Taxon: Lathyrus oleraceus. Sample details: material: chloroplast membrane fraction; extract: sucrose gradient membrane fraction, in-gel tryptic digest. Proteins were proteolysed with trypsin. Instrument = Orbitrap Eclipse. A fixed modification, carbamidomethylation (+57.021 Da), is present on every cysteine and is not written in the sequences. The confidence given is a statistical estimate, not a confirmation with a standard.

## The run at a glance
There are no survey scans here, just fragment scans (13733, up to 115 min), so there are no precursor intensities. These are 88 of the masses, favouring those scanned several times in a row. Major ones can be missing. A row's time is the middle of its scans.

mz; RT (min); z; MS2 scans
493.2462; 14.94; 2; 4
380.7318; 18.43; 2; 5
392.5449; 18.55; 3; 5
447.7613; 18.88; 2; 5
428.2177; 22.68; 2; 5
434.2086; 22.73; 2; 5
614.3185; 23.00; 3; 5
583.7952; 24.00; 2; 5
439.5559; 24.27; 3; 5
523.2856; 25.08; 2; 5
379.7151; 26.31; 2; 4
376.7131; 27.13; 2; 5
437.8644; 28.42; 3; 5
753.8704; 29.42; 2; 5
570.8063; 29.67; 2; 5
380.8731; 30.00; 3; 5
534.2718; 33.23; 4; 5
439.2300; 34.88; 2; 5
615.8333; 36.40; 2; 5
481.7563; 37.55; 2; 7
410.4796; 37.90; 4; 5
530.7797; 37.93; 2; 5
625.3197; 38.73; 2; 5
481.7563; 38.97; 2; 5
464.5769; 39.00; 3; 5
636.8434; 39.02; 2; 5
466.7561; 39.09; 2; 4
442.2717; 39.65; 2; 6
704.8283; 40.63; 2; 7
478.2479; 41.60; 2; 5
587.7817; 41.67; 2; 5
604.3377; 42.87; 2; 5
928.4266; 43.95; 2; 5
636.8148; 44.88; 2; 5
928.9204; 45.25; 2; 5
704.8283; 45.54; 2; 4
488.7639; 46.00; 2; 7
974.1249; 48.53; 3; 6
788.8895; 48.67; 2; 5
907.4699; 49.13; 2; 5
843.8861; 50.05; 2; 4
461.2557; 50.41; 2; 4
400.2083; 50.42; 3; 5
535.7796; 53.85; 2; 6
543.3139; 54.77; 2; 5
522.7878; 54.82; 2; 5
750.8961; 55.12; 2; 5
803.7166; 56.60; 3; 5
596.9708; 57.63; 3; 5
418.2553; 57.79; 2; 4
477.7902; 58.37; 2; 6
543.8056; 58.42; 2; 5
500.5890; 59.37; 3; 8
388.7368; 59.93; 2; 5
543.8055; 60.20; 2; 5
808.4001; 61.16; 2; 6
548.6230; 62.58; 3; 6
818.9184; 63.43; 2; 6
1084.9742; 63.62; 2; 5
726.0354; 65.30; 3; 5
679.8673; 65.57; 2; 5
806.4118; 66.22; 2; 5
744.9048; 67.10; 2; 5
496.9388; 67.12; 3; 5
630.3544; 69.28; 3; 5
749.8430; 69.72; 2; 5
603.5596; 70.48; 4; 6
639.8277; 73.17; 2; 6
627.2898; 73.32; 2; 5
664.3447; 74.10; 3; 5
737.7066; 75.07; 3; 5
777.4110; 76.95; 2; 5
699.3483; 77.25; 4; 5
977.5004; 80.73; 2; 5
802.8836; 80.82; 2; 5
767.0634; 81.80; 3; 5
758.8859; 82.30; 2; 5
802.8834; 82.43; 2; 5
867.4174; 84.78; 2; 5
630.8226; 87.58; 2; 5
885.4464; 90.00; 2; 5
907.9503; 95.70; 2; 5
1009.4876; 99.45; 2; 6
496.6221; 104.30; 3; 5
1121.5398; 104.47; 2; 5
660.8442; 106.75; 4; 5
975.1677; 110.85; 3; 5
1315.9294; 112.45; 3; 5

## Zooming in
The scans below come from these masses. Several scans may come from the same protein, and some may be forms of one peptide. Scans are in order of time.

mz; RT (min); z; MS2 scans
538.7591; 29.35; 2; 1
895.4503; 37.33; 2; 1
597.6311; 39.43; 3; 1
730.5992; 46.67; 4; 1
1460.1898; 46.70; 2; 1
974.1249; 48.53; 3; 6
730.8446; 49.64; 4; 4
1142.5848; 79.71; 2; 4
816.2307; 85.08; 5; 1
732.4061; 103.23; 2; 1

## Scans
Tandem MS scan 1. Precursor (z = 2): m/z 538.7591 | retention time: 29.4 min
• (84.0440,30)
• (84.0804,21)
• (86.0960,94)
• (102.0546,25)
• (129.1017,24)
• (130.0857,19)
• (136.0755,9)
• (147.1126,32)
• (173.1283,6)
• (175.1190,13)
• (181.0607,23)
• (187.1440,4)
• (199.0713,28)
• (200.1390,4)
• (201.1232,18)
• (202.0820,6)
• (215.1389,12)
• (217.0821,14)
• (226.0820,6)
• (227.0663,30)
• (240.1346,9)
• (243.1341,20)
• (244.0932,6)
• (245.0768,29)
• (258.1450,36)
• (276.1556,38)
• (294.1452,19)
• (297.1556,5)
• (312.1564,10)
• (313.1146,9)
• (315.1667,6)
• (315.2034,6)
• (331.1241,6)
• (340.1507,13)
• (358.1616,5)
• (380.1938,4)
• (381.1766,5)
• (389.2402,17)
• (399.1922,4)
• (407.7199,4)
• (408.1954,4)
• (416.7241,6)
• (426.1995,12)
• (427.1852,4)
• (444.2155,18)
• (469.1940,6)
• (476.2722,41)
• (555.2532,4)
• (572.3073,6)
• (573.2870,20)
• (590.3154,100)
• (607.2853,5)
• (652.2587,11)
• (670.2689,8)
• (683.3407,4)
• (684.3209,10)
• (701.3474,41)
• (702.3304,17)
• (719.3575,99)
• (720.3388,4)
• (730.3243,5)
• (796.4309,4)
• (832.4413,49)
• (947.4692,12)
Fragment annotation:
mz,ion
84.0440,E-H2O immonium
84.0804,K-NH3 immonium
86.0960,L/I immonium
102.0546,a1+
129.1017,y1-H2O+
130.0857,y1-NH3+
147.1126,y1+
173.1283,int(SI-CO)
201.1232,int(SI)
202.0820,int(NS)
215.1389,int(LE-CO)
217.0821,a2+
226.0820,int(EN-H2O)
227.0663,b2-H2O+
243.1341,int(LE)
244.0932,int(EN)
245.0768,b2+
258.1450,y2-H2O+
276.1556,y2+
297.1556,int(NSI-H2O)
313.1146,int(ENS-H2O)
315.1667,int(NSI)
331.1241,int(ENS)
340.1507,b3-H2O+
358.1616,b3+
389.2402,y3+
407.7199,y7-H2O++
416.7241,y7++
469.1940,b4-H2O+
476.2722,y4+
572.3073,y5-H2O+
573.2870,y5-NH3+
590.3154,y5+
670.2689,b6-H2O+
701.3474,y6-H2O+
702.3304,y6-NH3+
719.3575,y6+
832.4413,y7+
947.4692,y8+
Proposed sequence: EDLENSIEK
Confidence in the match: 99%
Could also be: none in contention
From: Protein TIC 22-like, chloroplastic (KIW84_071927, A0A9D4VM10)

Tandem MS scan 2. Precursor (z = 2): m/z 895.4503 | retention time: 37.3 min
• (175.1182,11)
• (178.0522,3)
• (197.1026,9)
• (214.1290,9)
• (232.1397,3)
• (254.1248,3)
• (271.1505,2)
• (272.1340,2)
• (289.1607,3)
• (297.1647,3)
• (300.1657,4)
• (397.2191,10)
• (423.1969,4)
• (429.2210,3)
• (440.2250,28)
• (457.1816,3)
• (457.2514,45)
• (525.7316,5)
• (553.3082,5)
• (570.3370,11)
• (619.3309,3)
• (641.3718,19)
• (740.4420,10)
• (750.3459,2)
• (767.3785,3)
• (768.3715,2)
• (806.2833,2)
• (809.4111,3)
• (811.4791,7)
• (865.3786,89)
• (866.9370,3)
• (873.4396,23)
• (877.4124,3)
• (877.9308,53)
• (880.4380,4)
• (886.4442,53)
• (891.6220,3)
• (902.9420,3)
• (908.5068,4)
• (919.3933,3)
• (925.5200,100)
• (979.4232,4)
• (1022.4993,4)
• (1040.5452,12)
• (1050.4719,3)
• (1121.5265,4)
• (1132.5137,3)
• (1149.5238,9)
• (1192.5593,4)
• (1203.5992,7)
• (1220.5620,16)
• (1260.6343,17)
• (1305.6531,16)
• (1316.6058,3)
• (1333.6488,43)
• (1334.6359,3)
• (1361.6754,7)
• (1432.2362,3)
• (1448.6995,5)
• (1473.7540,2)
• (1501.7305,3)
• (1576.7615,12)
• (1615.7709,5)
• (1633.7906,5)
Fragment annotation:
mz,ion
175.1182,y1+
197.1026,b2-NH3+
214.1290,b2+
232.1397,y2+
254.1248,b3-NH3+
271.1505,b3+
272.1340,y3-NH3+
289.1607,y3+
429.2210,b5+
440.2250,y5-NH3+
457.2514,y5+
525.7316,b11++
553.3082,y6-NH3+
570.3370,y6+
641.3718,y7+
740.4420,y8+
750.3459,b8+
811.4791,y9+
865.3786,b9+
866.9370,y18++
886.4442,prec-H2O++
925.5200,y10+
979.4232,b10+
1040.5452,y11+
1050.4719,b11+
1121.5265,a12+
1132.5137,b12-NH3+
1149.5238,b12+
1192.5593,a13+
1203.5992,y12+
1220.5620,b13+
1260.6343,y13+
1305.6531,a14+
1316.6058,b14-NH3+
1333.6488,b14+
1361.6754,y14+
1448.6995,y15+
1501.7305,b16+
1576.7615,y17+
1615.7709,b18+
Proposed sequence: GRGASTGYDNAVALPAGGR
Confidence in the match: 99%
Could also be: none in contention
From: Oxygen-evolving enhancer protein 1, chloroplastic (PSBO, P14226)

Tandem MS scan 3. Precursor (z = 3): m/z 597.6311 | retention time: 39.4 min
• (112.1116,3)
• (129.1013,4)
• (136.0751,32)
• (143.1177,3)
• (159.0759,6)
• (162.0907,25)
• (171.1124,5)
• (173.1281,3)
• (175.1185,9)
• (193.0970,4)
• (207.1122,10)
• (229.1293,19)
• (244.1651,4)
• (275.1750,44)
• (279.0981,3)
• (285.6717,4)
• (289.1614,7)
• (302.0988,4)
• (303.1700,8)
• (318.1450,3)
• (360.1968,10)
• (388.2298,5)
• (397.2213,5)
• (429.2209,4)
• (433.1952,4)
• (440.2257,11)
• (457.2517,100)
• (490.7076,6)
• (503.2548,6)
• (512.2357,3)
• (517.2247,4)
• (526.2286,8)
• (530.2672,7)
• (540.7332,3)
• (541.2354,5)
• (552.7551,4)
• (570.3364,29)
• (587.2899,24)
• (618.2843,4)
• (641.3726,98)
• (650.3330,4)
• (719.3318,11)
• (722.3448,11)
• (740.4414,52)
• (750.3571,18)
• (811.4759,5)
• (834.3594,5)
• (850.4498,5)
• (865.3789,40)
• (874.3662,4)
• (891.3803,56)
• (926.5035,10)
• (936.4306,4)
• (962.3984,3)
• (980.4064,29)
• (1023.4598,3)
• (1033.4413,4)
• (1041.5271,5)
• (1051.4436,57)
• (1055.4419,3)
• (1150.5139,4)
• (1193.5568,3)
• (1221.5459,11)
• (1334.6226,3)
Compared with scan 2, the neutral mass is about 0.99 Da heavier. Shared peaks include that scan's b9+, y1+, y3+, y5+, y6+, y7+, y8+ and y9+. Shifted by that mass, divided by the ion's charge: that scan's b10+ to 980.4064, b11+ to 1051.4436, b11++ to 526.2286, b12+ to 1150.5139, b13+ to 1221.5459.
Fragment annotation:
mz,ion
136.0751,Y immonium
143.1177,int(AV-CO)
159.0759,int(AS)
171.1124,int(AV)
175.1185,y1+
229.1293,y5++
279.0981,int(YD)
285.6717,y6++
289.1614,y3+
302.0988,int(DN(deam)A)
360.1968,y4+
429.2209,b5+
433.1952,b9++
440.2257,y5-NH3+
457.2517,y5+
490.7076,b10++
517.2247,b11-H2O++
526.2286,b11++
530.2672,b6+
570.3364,y6+
587.2899,b7+
641.3726,y7+
740.4414,y8+
750.3571,b8+
811.4759,y9+
865.3789,b9+
926.5035,y10+
962.3984,b10-H2O+
980.4064,b10+
1033.4413,b11-H2O+
1041.5271,y11+
1051.4436,b11+
1150.5139,b12+
1193.5568,a13+
1221.5459,b13+
1334.6226,b14+
Proposed sequence: GRGASTGYDN(deam)AVALPAGGR
Confidence in the match: 99%
Could also be: none in contention
From: Oxygen-evolving enhancer protein 1, chloroplastic (PSBO, P14226)

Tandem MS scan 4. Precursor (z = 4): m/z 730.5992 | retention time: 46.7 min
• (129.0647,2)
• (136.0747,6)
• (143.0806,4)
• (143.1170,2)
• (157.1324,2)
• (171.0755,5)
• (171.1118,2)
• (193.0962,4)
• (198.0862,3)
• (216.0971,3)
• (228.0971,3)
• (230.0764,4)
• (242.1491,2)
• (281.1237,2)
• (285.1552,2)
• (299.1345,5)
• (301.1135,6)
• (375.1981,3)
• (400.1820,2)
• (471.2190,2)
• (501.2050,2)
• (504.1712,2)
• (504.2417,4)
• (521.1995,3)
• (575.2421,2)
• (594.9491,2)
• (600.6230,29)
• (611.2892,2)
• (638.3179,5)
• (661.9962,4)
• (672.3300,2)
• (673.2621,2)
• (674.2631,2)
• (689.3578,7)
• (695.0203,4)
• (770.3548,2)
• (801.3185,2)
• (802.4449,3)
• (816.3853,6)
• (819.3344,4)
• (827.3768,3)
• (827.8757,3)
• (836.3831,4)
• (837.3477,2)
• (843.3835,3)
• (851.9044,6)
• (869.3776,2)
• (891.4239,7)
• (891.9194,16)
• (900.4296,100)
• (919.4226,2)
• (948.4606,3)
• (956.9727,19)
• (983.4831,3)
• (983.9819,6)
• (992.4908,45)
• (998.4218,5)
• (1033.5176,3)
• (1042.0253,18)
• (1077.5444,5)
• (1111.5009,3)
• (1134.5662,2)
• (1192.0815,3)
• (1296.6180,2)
Fragment annotation:
mz,ion
129.0647,b2+
136.0747,Y immonium
143.1170,int(AV-CO)
171.1118,int(AV)
198.0862,b3-H2O+
216.0971,b3+
230.0764,int(DN)
242.1491,int(AVA)
285.1552,int(NAV)
299.1345,b4-H2O+
301.1135,int(DNA)
375.1981,y3+
400.1820,int(DNAV)
504.2417,y4+
600.6230,y17+++
638.3179,y18+++
661.9962,y19+++
672.3300,y6-NH3+
689.3578,y6+
695.0203,y20+++
802.4449,y7+
816.3853,y15++
819.3344,b9-H2O+
843.3835,y16-NH3++
851.9044,y16++
891.4239,y17-H2O++
891.9194,y17-NH3++
900.4296,y17++
948.4606,y18-NH3++
956.9727,y18++
983.4831,y19-H2O++
983.9819,y19-NH3++
992.4908,y19++
1033.5176,y20-NH3++
1042.0253,y20++
1077.5444,y21++
1134.5662,y22++
1192.0815,y23++
Proposed sequence: GASTGYDNAVALPAGGRGDEEELGKENNK
Confidence in the match: 99%
Could also be: none in contention
From: Oxygen-evolving enhancer protein 1, chloroplastic (PSBO, P14226)

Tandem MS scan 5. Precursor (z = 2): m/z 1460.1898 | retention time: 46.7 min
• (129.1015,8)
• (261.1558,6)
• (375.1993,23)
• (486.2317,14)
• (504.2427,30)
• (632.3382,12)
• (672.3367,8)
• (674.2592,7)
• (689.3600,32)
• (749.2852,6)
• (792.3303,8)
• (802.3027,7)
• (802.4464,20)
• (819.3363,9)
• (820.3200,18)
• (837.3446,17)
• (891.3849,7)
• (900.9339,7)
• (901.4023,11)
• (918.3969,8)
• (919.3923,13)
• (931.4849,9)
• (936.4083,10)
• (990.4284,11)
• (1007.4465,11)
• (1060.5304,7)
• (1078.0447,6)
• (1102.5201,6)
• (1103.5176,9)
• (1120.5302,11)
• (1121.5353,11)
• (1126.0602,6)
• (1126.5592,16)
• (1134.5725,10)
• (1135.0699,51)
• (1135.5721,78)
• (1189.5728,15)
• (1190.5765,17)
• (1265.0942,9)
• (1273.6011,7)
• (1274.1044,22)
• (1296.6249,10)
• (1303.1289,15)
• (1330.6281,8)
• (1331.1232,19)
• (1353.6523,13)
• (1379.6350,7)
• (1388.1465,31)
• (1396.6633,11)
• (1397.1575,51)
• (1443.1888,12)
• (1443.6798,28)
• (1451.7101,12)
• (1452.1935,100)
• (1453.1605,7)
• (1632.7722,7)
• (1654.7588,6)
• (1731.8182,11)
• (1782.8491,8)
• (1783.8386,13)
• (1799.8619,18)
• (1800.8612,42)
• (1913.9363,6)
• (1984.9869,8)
Same neutral mass as scan 4, at another charge and at about the same time. Recurring here: that scan's y3+, y4+, y6+, y7+ and y22++.
Fragment annotation:
mz,ion
129.1015,y1-H2O+
261.1558,y2+
375.1993,y3+
486.2317,y4-H2O+
504.2427,y4+
632.3382,y5+
672.3367,y6-NH3+
689.3600,y6+
802.4464,y7+
819.3363,b9-H2O+
820.3200,b9-NH3+
837.3446,b9+
918.3969,b10-H2O+
931.4849,y8+
936.4083,b10+
990.4284,b11-NH3+
1007.4465,b11+
1060.5304,y9+
1102.5201,b12-H2O+
1120.5302,b12+
1121.5353,b12+ iso1
1126.0602,y22-NH3++
1126.5592,y22-NH3++ iso1
1134.5725,y22++
1189.5728,y10+
1190.5765,y10+ iso1
1265.0942,y24-NH3++
1799.8619,y17+
Proposed sequence: GASTGYDNAVALPAGGRGDEEELGKENNK
Confidence in the match: 99%
Could also be: none in contention
From: Oxygen-evolving enhancer protein 1, chloroplastic (PSBO, P14226)

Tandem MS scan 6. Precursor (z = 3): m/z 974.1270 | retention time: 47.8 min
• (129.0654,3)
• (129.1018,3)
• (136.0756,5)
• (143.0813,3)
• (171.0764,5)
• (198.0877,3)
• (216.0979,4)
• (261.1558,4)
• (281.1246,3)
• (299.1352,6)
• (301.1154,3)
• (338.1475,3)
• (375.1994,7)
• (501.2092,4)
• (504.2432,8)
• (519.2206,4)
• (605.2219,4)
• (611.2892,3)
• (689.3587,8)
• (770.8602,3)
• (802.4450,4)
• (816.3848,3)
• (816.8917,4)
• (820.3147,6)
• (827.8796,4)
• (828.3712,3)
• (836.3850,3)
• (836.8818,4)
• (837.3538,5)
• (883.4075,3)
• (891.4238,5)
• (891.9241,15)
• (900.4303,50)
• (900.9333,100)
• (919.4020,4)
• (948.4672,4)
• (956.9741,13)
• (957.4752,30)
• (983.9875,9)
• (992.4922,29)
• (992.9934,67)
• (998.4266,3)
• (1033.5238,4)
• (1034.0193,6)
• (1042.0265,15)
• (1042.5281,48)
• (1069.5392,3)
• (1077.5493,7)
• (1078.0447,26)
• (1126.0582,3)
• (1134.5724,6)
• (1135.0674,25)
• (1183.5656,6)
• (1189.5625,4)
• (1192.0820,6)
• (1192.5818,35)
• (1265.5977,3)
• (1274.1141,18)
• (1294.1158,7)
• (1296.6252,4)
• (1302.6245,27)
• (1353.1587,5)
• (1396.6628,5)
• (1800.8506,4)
Fragment annotation: nothing assigned
Proposed sequence: not identified

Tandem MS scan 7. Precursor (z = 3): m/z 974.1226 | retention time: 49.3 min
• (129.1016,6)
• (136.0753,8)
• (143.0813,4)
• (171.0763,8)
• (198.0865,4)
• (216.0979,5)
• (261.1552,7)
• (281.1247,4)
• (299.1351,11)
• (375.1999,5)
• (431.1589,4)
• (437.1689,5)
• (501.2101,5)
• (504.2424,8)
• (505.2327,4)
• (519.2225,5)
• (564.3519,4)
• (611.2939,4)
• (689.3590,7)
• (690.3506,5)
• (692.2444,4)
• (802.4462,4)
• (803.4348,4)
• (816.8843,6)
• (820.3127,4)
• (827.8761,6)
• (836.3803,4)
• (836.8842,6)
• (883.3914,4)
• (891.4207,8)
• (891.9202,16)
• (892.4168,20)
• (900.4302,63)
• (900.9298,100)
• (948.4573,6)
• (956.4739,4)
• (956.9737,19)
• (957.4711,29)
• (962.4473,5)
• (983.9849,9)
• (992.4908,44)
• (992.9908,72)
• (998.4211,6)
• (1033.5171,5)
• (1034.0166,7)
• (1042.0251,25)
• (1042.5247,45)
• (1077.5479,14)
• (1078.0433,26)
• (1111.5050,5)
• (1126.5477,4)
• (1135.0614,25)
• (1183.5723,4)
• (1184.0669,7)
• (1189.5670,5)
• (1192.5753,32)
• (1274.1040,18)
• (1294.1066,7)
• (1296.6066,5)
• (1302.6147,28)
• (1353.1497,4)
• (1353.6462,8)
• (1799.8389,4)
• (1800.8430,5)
Relative to scan 4, this peptide measures about 0.98 Da heavier. Shared peaks include scan 4's y4+, y6+, y7+, y17++, y18++, y19++, y20++ and y21++. Moved by the same mass, divided by the ion's charge: scan 4's y22++ to 1135.0614, y23++ to 1192.5753.
Fragment annotation:
mz,ion
129.1016,y1-H2O+
136.0753,Y immonium
198.0865,b3-H2O+
216.0979,b3+
261.1552,y2+
299.1351,b4-H2O+
375.1999,y3+
437.1689,int(TGYD)
504.2424,y4+
519.2225,b6-H2O+
689.3590,y6+
802.4462,y7+
820.3127,b9-H2O+
891.4207,y17-H2O++
891.9202,y17-NH3++
892.4168,y17-NH3++ iso1
900.4302,y17++
900.9298,y17++ iso1
948.4573,y18-NH3++
956.9737,y18++
957.4711,y18++ iso1
983.9849,y19-NH3++
992.4908,y19++
992.9908,y19++ iso1
1033.5171,y20-NH3++
1034.0166,y20-NH3++ iso1
1042.0251,y20++
1042.5247,y9-H2O+
1077.5479,y21++
1078.0433,y21++ iso1
1126.5477,y22-NH3++
1135.0614,y22++
1183.5723,y23-H2O++
1184.0669,y23-NH3++
1189.5670,y10+
1192.5753,y23++
1274.1040,y24++
1294.1066,y25-NH3++
1302.6147,y25++
1353.1497,y26++
1353.6462,y26++ iso1
1799.8389,y17+
1800.8430,y17+ iso1
Proposed sequence: GASTGYDN(deam)AVALPAGGRGDEEELGKENNK
Confidence in the match: 85%
Could also be: none in contention
From: Oxygen-evolving enhancer protein 1, chloroplastic (PSBO, P14226)

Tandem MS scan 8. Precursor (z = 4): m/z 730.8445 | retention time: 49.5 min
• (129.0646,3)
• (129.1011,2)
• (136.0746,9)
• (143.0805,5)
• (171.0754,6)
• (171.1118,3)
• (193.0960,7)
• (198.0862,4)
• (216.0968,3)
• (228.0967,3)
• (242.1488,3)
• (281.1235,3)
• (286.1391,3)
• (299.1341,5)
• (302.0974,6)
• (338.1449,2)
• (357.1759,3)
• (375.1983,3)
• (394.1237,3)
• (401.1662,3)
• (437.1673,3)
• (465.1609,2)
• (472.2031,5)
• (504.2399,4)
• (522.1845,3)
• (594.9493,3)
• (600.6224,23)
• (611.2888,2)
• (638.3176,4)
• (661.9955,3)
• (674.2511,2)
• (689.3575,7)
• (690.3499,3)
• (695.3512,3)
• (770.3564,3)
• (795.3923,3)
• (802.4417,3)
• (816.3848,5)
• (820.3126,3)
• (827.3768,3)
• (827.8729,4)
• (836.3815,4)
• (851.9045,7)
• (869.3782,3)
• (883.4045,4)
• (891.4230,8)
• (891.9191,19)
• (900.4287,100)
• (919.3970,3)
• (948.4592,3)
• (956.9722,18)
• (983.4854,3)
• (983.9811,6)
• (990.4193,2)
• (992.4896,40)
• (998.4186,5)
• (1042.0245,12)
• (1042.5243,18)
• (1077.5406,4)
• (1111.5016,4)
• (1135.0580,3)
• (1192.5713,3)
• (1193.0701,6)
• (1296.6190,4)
Fragment annotation:
mz,ion
129.0646,b2+
129.1011,y1-H2O+
136.0746,Y immonium
171.1118,int(AV)
198.0862,b3-H2O+
216.0968,b3+
242.1488,int(AVA)
286.1391,int(N(deam)AV)
299.1341,b4-H2O+
302.0974,int(DN(deam)A)
357.1759,int(N(deam)AVA)
375.1983,y3+
394.1237,int(YDN(deam))
401.1662,int(DN(deam)AV)
437.1673,int(TGYD)
465.1609,int(YDN(deam)A)
504.2399,y4+
600.6224,y17+++
638.3176,y18+++
661.9955,y19+++
689.3575,y6+
802.4417,y7+
816.3848,y15++
820.3126,b9-H2O+
851.9045,y16++
891.4230,y17-H2O++
891.9191,y17-NH3++
900.4287,y17++
948.4592,y18-NH3++
956.9722,y18++
983.4854,y19-H2O++
983.9811,y19-NH3++
990.4193,b11-H2O+
992.4896,y19++
1042.0245,y20++
1042.5243,y9-H2O+
1077.5406,y21++
1135.0580,y22++
1192.5713,y23++
1193.0701,y23++ iso1
Proposed sequence: GASTGYDN(deam)AVALPAGGRGDEEELGKENNK
Confidence in the match: 40%
Could also be: none in contention
From: Oxygen-evolving enhancer protein 1, chloroplastic (PSBO, P14226), if the peptide is right

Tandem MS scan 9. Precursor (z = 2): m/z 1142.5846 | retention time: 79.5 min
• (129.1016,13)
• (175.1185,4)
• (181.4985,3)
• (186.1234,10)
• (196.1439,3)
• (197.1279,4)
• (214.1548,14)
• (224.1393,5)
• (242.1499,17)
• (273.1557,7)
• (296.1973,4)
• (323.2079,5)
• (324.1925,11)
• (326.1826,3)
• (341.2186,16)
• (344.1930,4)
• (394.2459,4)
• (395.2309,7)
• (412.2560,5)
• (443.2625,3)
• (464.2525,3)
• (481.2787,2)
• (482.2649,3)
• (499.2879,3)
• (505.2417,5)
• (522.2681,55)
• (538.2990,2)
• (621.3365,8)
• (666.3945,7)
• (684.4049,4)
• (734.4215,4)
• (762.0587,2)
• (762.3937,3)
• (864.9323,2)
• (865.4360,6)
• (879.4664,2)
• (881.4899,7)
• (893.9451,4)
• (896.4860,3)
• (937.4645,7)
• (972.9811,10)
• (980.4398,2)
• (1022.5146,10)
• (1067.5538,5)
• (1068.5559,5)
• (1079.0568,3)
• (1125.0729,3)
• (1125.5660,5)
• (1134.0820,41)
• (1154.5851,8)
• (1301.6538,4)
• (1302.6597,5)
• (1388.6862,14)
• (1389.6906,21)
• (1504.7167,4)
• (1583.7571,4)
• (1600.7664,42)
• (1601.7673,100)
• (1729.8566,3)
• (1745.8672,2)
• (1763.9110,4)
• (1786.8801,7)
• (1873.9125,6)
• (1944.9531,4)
Fragment annotation:
mz,ion
175.1185,y1+
186.1234,int(GK)
197.1279,int(VP)
214.1548,a2+
224.1393,b2-H2O+
242.1499,b2+
273.1557,int(SGK)
323.2079,b3-H2O+
324.1925,b3-NH3+
341.2186,b3+
344.1930,int(ASGK)
394.2459,b4-H2O+
395.2309,b4-NH3+
412.2560,b4+
481.2787,b5-H2O+
482.2649,b5-NH3+
499.2879,b5+
505.2417,y4-NH3+
522.2681,y4+
538.2990,b6-H2O+
621.3365,y5+
666.3945,b7-H2O+
684.4049,b7+
734.4215,y6+
864.9323,y15++
879.4664,b9-NH3+
881.4899,y7+
896.4860,b9+
1067.5538,y9+
1068.5559,y9+ iso1
1134.0820,prec-NH3++
1154.5851,y10+
1301.6538,y11+
1302.6597,y11+ iso1
1388.6862,y12+
1389.6906,y12+ iso1
1600.7664,y14+
1745.8672,b17-NH3+
Proposed sequence: QLVASGKPDSFSGEFLVPSYR
Confidence in the match: 99%
Could also be: none in contention
From: Oxygen-evolving enhancer protein 1, chloroplastic (PSBO, P14226)

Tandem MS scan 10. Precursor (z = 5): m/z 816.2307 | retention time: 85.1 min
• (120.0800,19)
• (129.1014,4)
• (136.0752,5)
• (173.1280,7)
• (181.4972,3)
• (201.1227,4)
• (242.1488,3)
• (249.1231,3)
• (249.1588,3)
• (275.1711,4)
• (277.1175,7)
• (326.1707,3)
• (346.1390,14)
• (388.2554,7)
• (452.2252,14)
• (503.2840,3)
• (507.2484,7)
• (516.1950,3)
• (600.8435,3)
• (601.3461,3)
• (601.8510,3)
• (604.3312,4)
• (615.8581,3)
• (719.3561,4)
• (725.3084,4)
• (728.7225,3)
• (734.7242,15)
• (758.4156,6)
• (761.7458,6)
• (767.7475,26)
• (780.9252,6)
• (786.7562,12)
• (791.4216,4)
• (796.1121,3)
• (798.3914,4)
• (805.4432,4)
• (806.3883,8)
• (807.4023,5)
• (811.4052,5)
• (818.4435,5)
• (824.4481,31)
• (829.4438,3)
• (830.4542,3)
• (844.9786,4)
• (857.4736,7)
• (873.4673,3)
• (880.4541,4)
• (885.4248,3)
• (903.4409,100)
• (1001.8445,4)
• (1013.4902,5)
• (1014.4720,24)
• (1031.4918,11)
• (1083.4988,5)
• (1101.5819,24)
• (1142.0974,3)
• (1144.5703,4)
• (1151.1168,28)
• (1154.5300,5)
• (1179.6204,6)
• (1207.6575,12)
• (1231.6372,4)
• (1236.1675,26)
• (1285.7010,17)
Fragment annotation:
mz,ion
120.0800,F immonium
129.1014,y1-H2O+
201.1227,y2-NH3+
242.1488,int(IQ)
249.1231,int(FE-CO)
275.1711,y3+
277.1175,int(FE)
388.2554,y4+
452.2252,y9++
503.2840,y5+
507.2484,y10-H2O++
516.1950,int(PSDTD)
604.3312,y6+
615.8581,b13++
719.3561,y7+
734.7242,b22+++
767.7475,b23+++
780.9252,b16++
805.4432,b24+++
806.3883,y8+
824.4481,b25+++
844.9786,b17++
857.4736,b26+++
885.4248,y9-H2O+
903.4409,y9+
1013.4902,y10-H2O+
1014.4720,y10-NH3+
1031.4918,y10+
1101.5819,b22++
1151.1168,b23++
1207.6575,b24++
1236.1675,b25++
1285.7010,b26++
Proposed sequence: SAASSKGKITLSVTQTKPETGEVIGVFESIQPSDTDLGAK
Confidence in the match: 90%
Could also be: none in contention
From: Oxygen-evolving enhancer protein 1, chloroplastic (PSBO, P14226)

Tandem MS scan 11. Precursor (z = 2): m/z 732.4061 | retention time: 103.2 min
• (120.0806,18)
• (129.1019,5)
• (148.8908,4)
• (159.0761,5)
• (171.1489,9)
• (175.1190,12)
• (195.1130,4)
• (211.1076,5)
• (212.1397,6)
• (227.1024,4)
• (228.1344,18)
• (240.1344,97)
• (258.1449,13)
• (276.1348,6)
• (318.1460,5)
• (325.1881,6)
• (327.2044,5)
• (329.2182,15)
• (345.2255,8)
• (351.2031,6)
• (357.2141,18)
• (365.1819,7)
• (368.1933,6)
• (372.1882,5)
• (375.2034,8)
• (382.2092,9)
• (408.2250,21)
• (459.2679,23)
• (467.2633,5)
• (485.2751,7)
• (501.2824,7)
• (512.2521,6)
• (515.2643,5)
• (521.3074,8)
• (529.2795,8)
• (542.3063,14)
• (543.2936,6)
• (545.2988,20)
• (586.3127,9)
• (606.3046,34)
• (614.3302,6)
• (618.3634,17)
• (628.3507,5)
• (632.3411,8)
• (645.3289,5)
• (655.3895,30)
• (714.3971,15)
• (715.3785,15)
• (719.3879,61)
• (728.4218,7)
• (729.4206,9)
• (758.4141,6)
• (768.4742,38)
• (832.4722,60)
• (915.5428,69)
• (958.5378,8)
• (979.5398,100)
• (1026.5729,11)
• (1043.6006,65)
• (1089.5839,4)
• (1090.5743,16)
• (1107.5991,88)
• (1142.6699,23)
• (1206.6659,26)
Fragment annotation:
mz,ion
120.0806,F immonium
159.0761,b2+
175.1190,y1+
228.1344,int(VQ)
240.1344,b3-H2O+
258.1449,b3+
276.1348,int(QF)
327.2044,int(VVQ)
329.2182,a4+
345.2255,y3+
357.2141,b4+
375.2034,int(VQF)
408.2250,y7-NH3++
459.2679,y4+
467.2633,b5-H2O+
485.2751,b5+
542.3063,y5-CH4SO+
606.3046,y5+
614.3302,b6-H2O+
632.3411,b6+
655.3895,y6-CH4SO+
719.3879,y6+
768.4742,y7-CH4SO+
832.4722,y7+
915.5428,y8-CH4SO+
979.5398,y8+
1043.6006,y9-CH4SO+
1090.5743,y9-NH3+
1107.5991,y9+
1142.6699,y10-CH4SO+
1206.6659,y10+
Proposed sequence: ASVVQFLLM(ox)NGLR
Confidence in the match: 99%
Could also be: none in contention
From: mTERF protein (KIW84_014278, A0A9D5BMN8)

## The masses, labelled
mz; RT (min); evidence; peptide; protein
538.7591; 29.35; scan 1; EDLENSIEK; Protein TIC 22-like, chloroplastic (A0A9D4VM10)
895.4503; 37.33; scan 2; GRGASTGYDNAVALPAGGR; PSBO
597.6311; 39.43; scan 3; GRGASTGYDN(deam)AVALPAGGR; PSBO
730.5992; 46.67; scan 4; GASTGYDNAVALPAGGRGDEEELGKENNK; PSBO
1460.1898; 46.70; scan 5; GASTGYDNAVALPAGGRGDEEELGKENNK; PSBO
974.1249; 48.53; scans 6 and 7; GASTGYDN(deam)AVALPAGGRGDEEELGKENNK; PSBO
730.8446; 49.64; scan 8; GASTGYDN(deam)AVALPAGGRGDEEELGKENNK (only a guess); PSBO, if the peptide is right
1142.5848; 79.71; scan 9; QLVASGKPDSFSGEFLVPSYR; PSBO
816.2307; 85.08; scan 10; SAASSKGKITLSVTQTKPETGEVIGVFESIQPSDTDLGAK; PSBO
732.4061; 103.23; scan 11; ASVVQFLLM(ox)NGLR; mTERF protein (A0A9D5BMN8)

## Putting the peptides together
- Scans 2, 3, 4, 5, 7, 9 and 10: 4 peptides of Oxygen-evolving enhancer protein 1, chloroplastic (PSBO, P14226). These scans cover residues 213-233 and 242-312 of its 329 residues. Scan 8 may belong here too.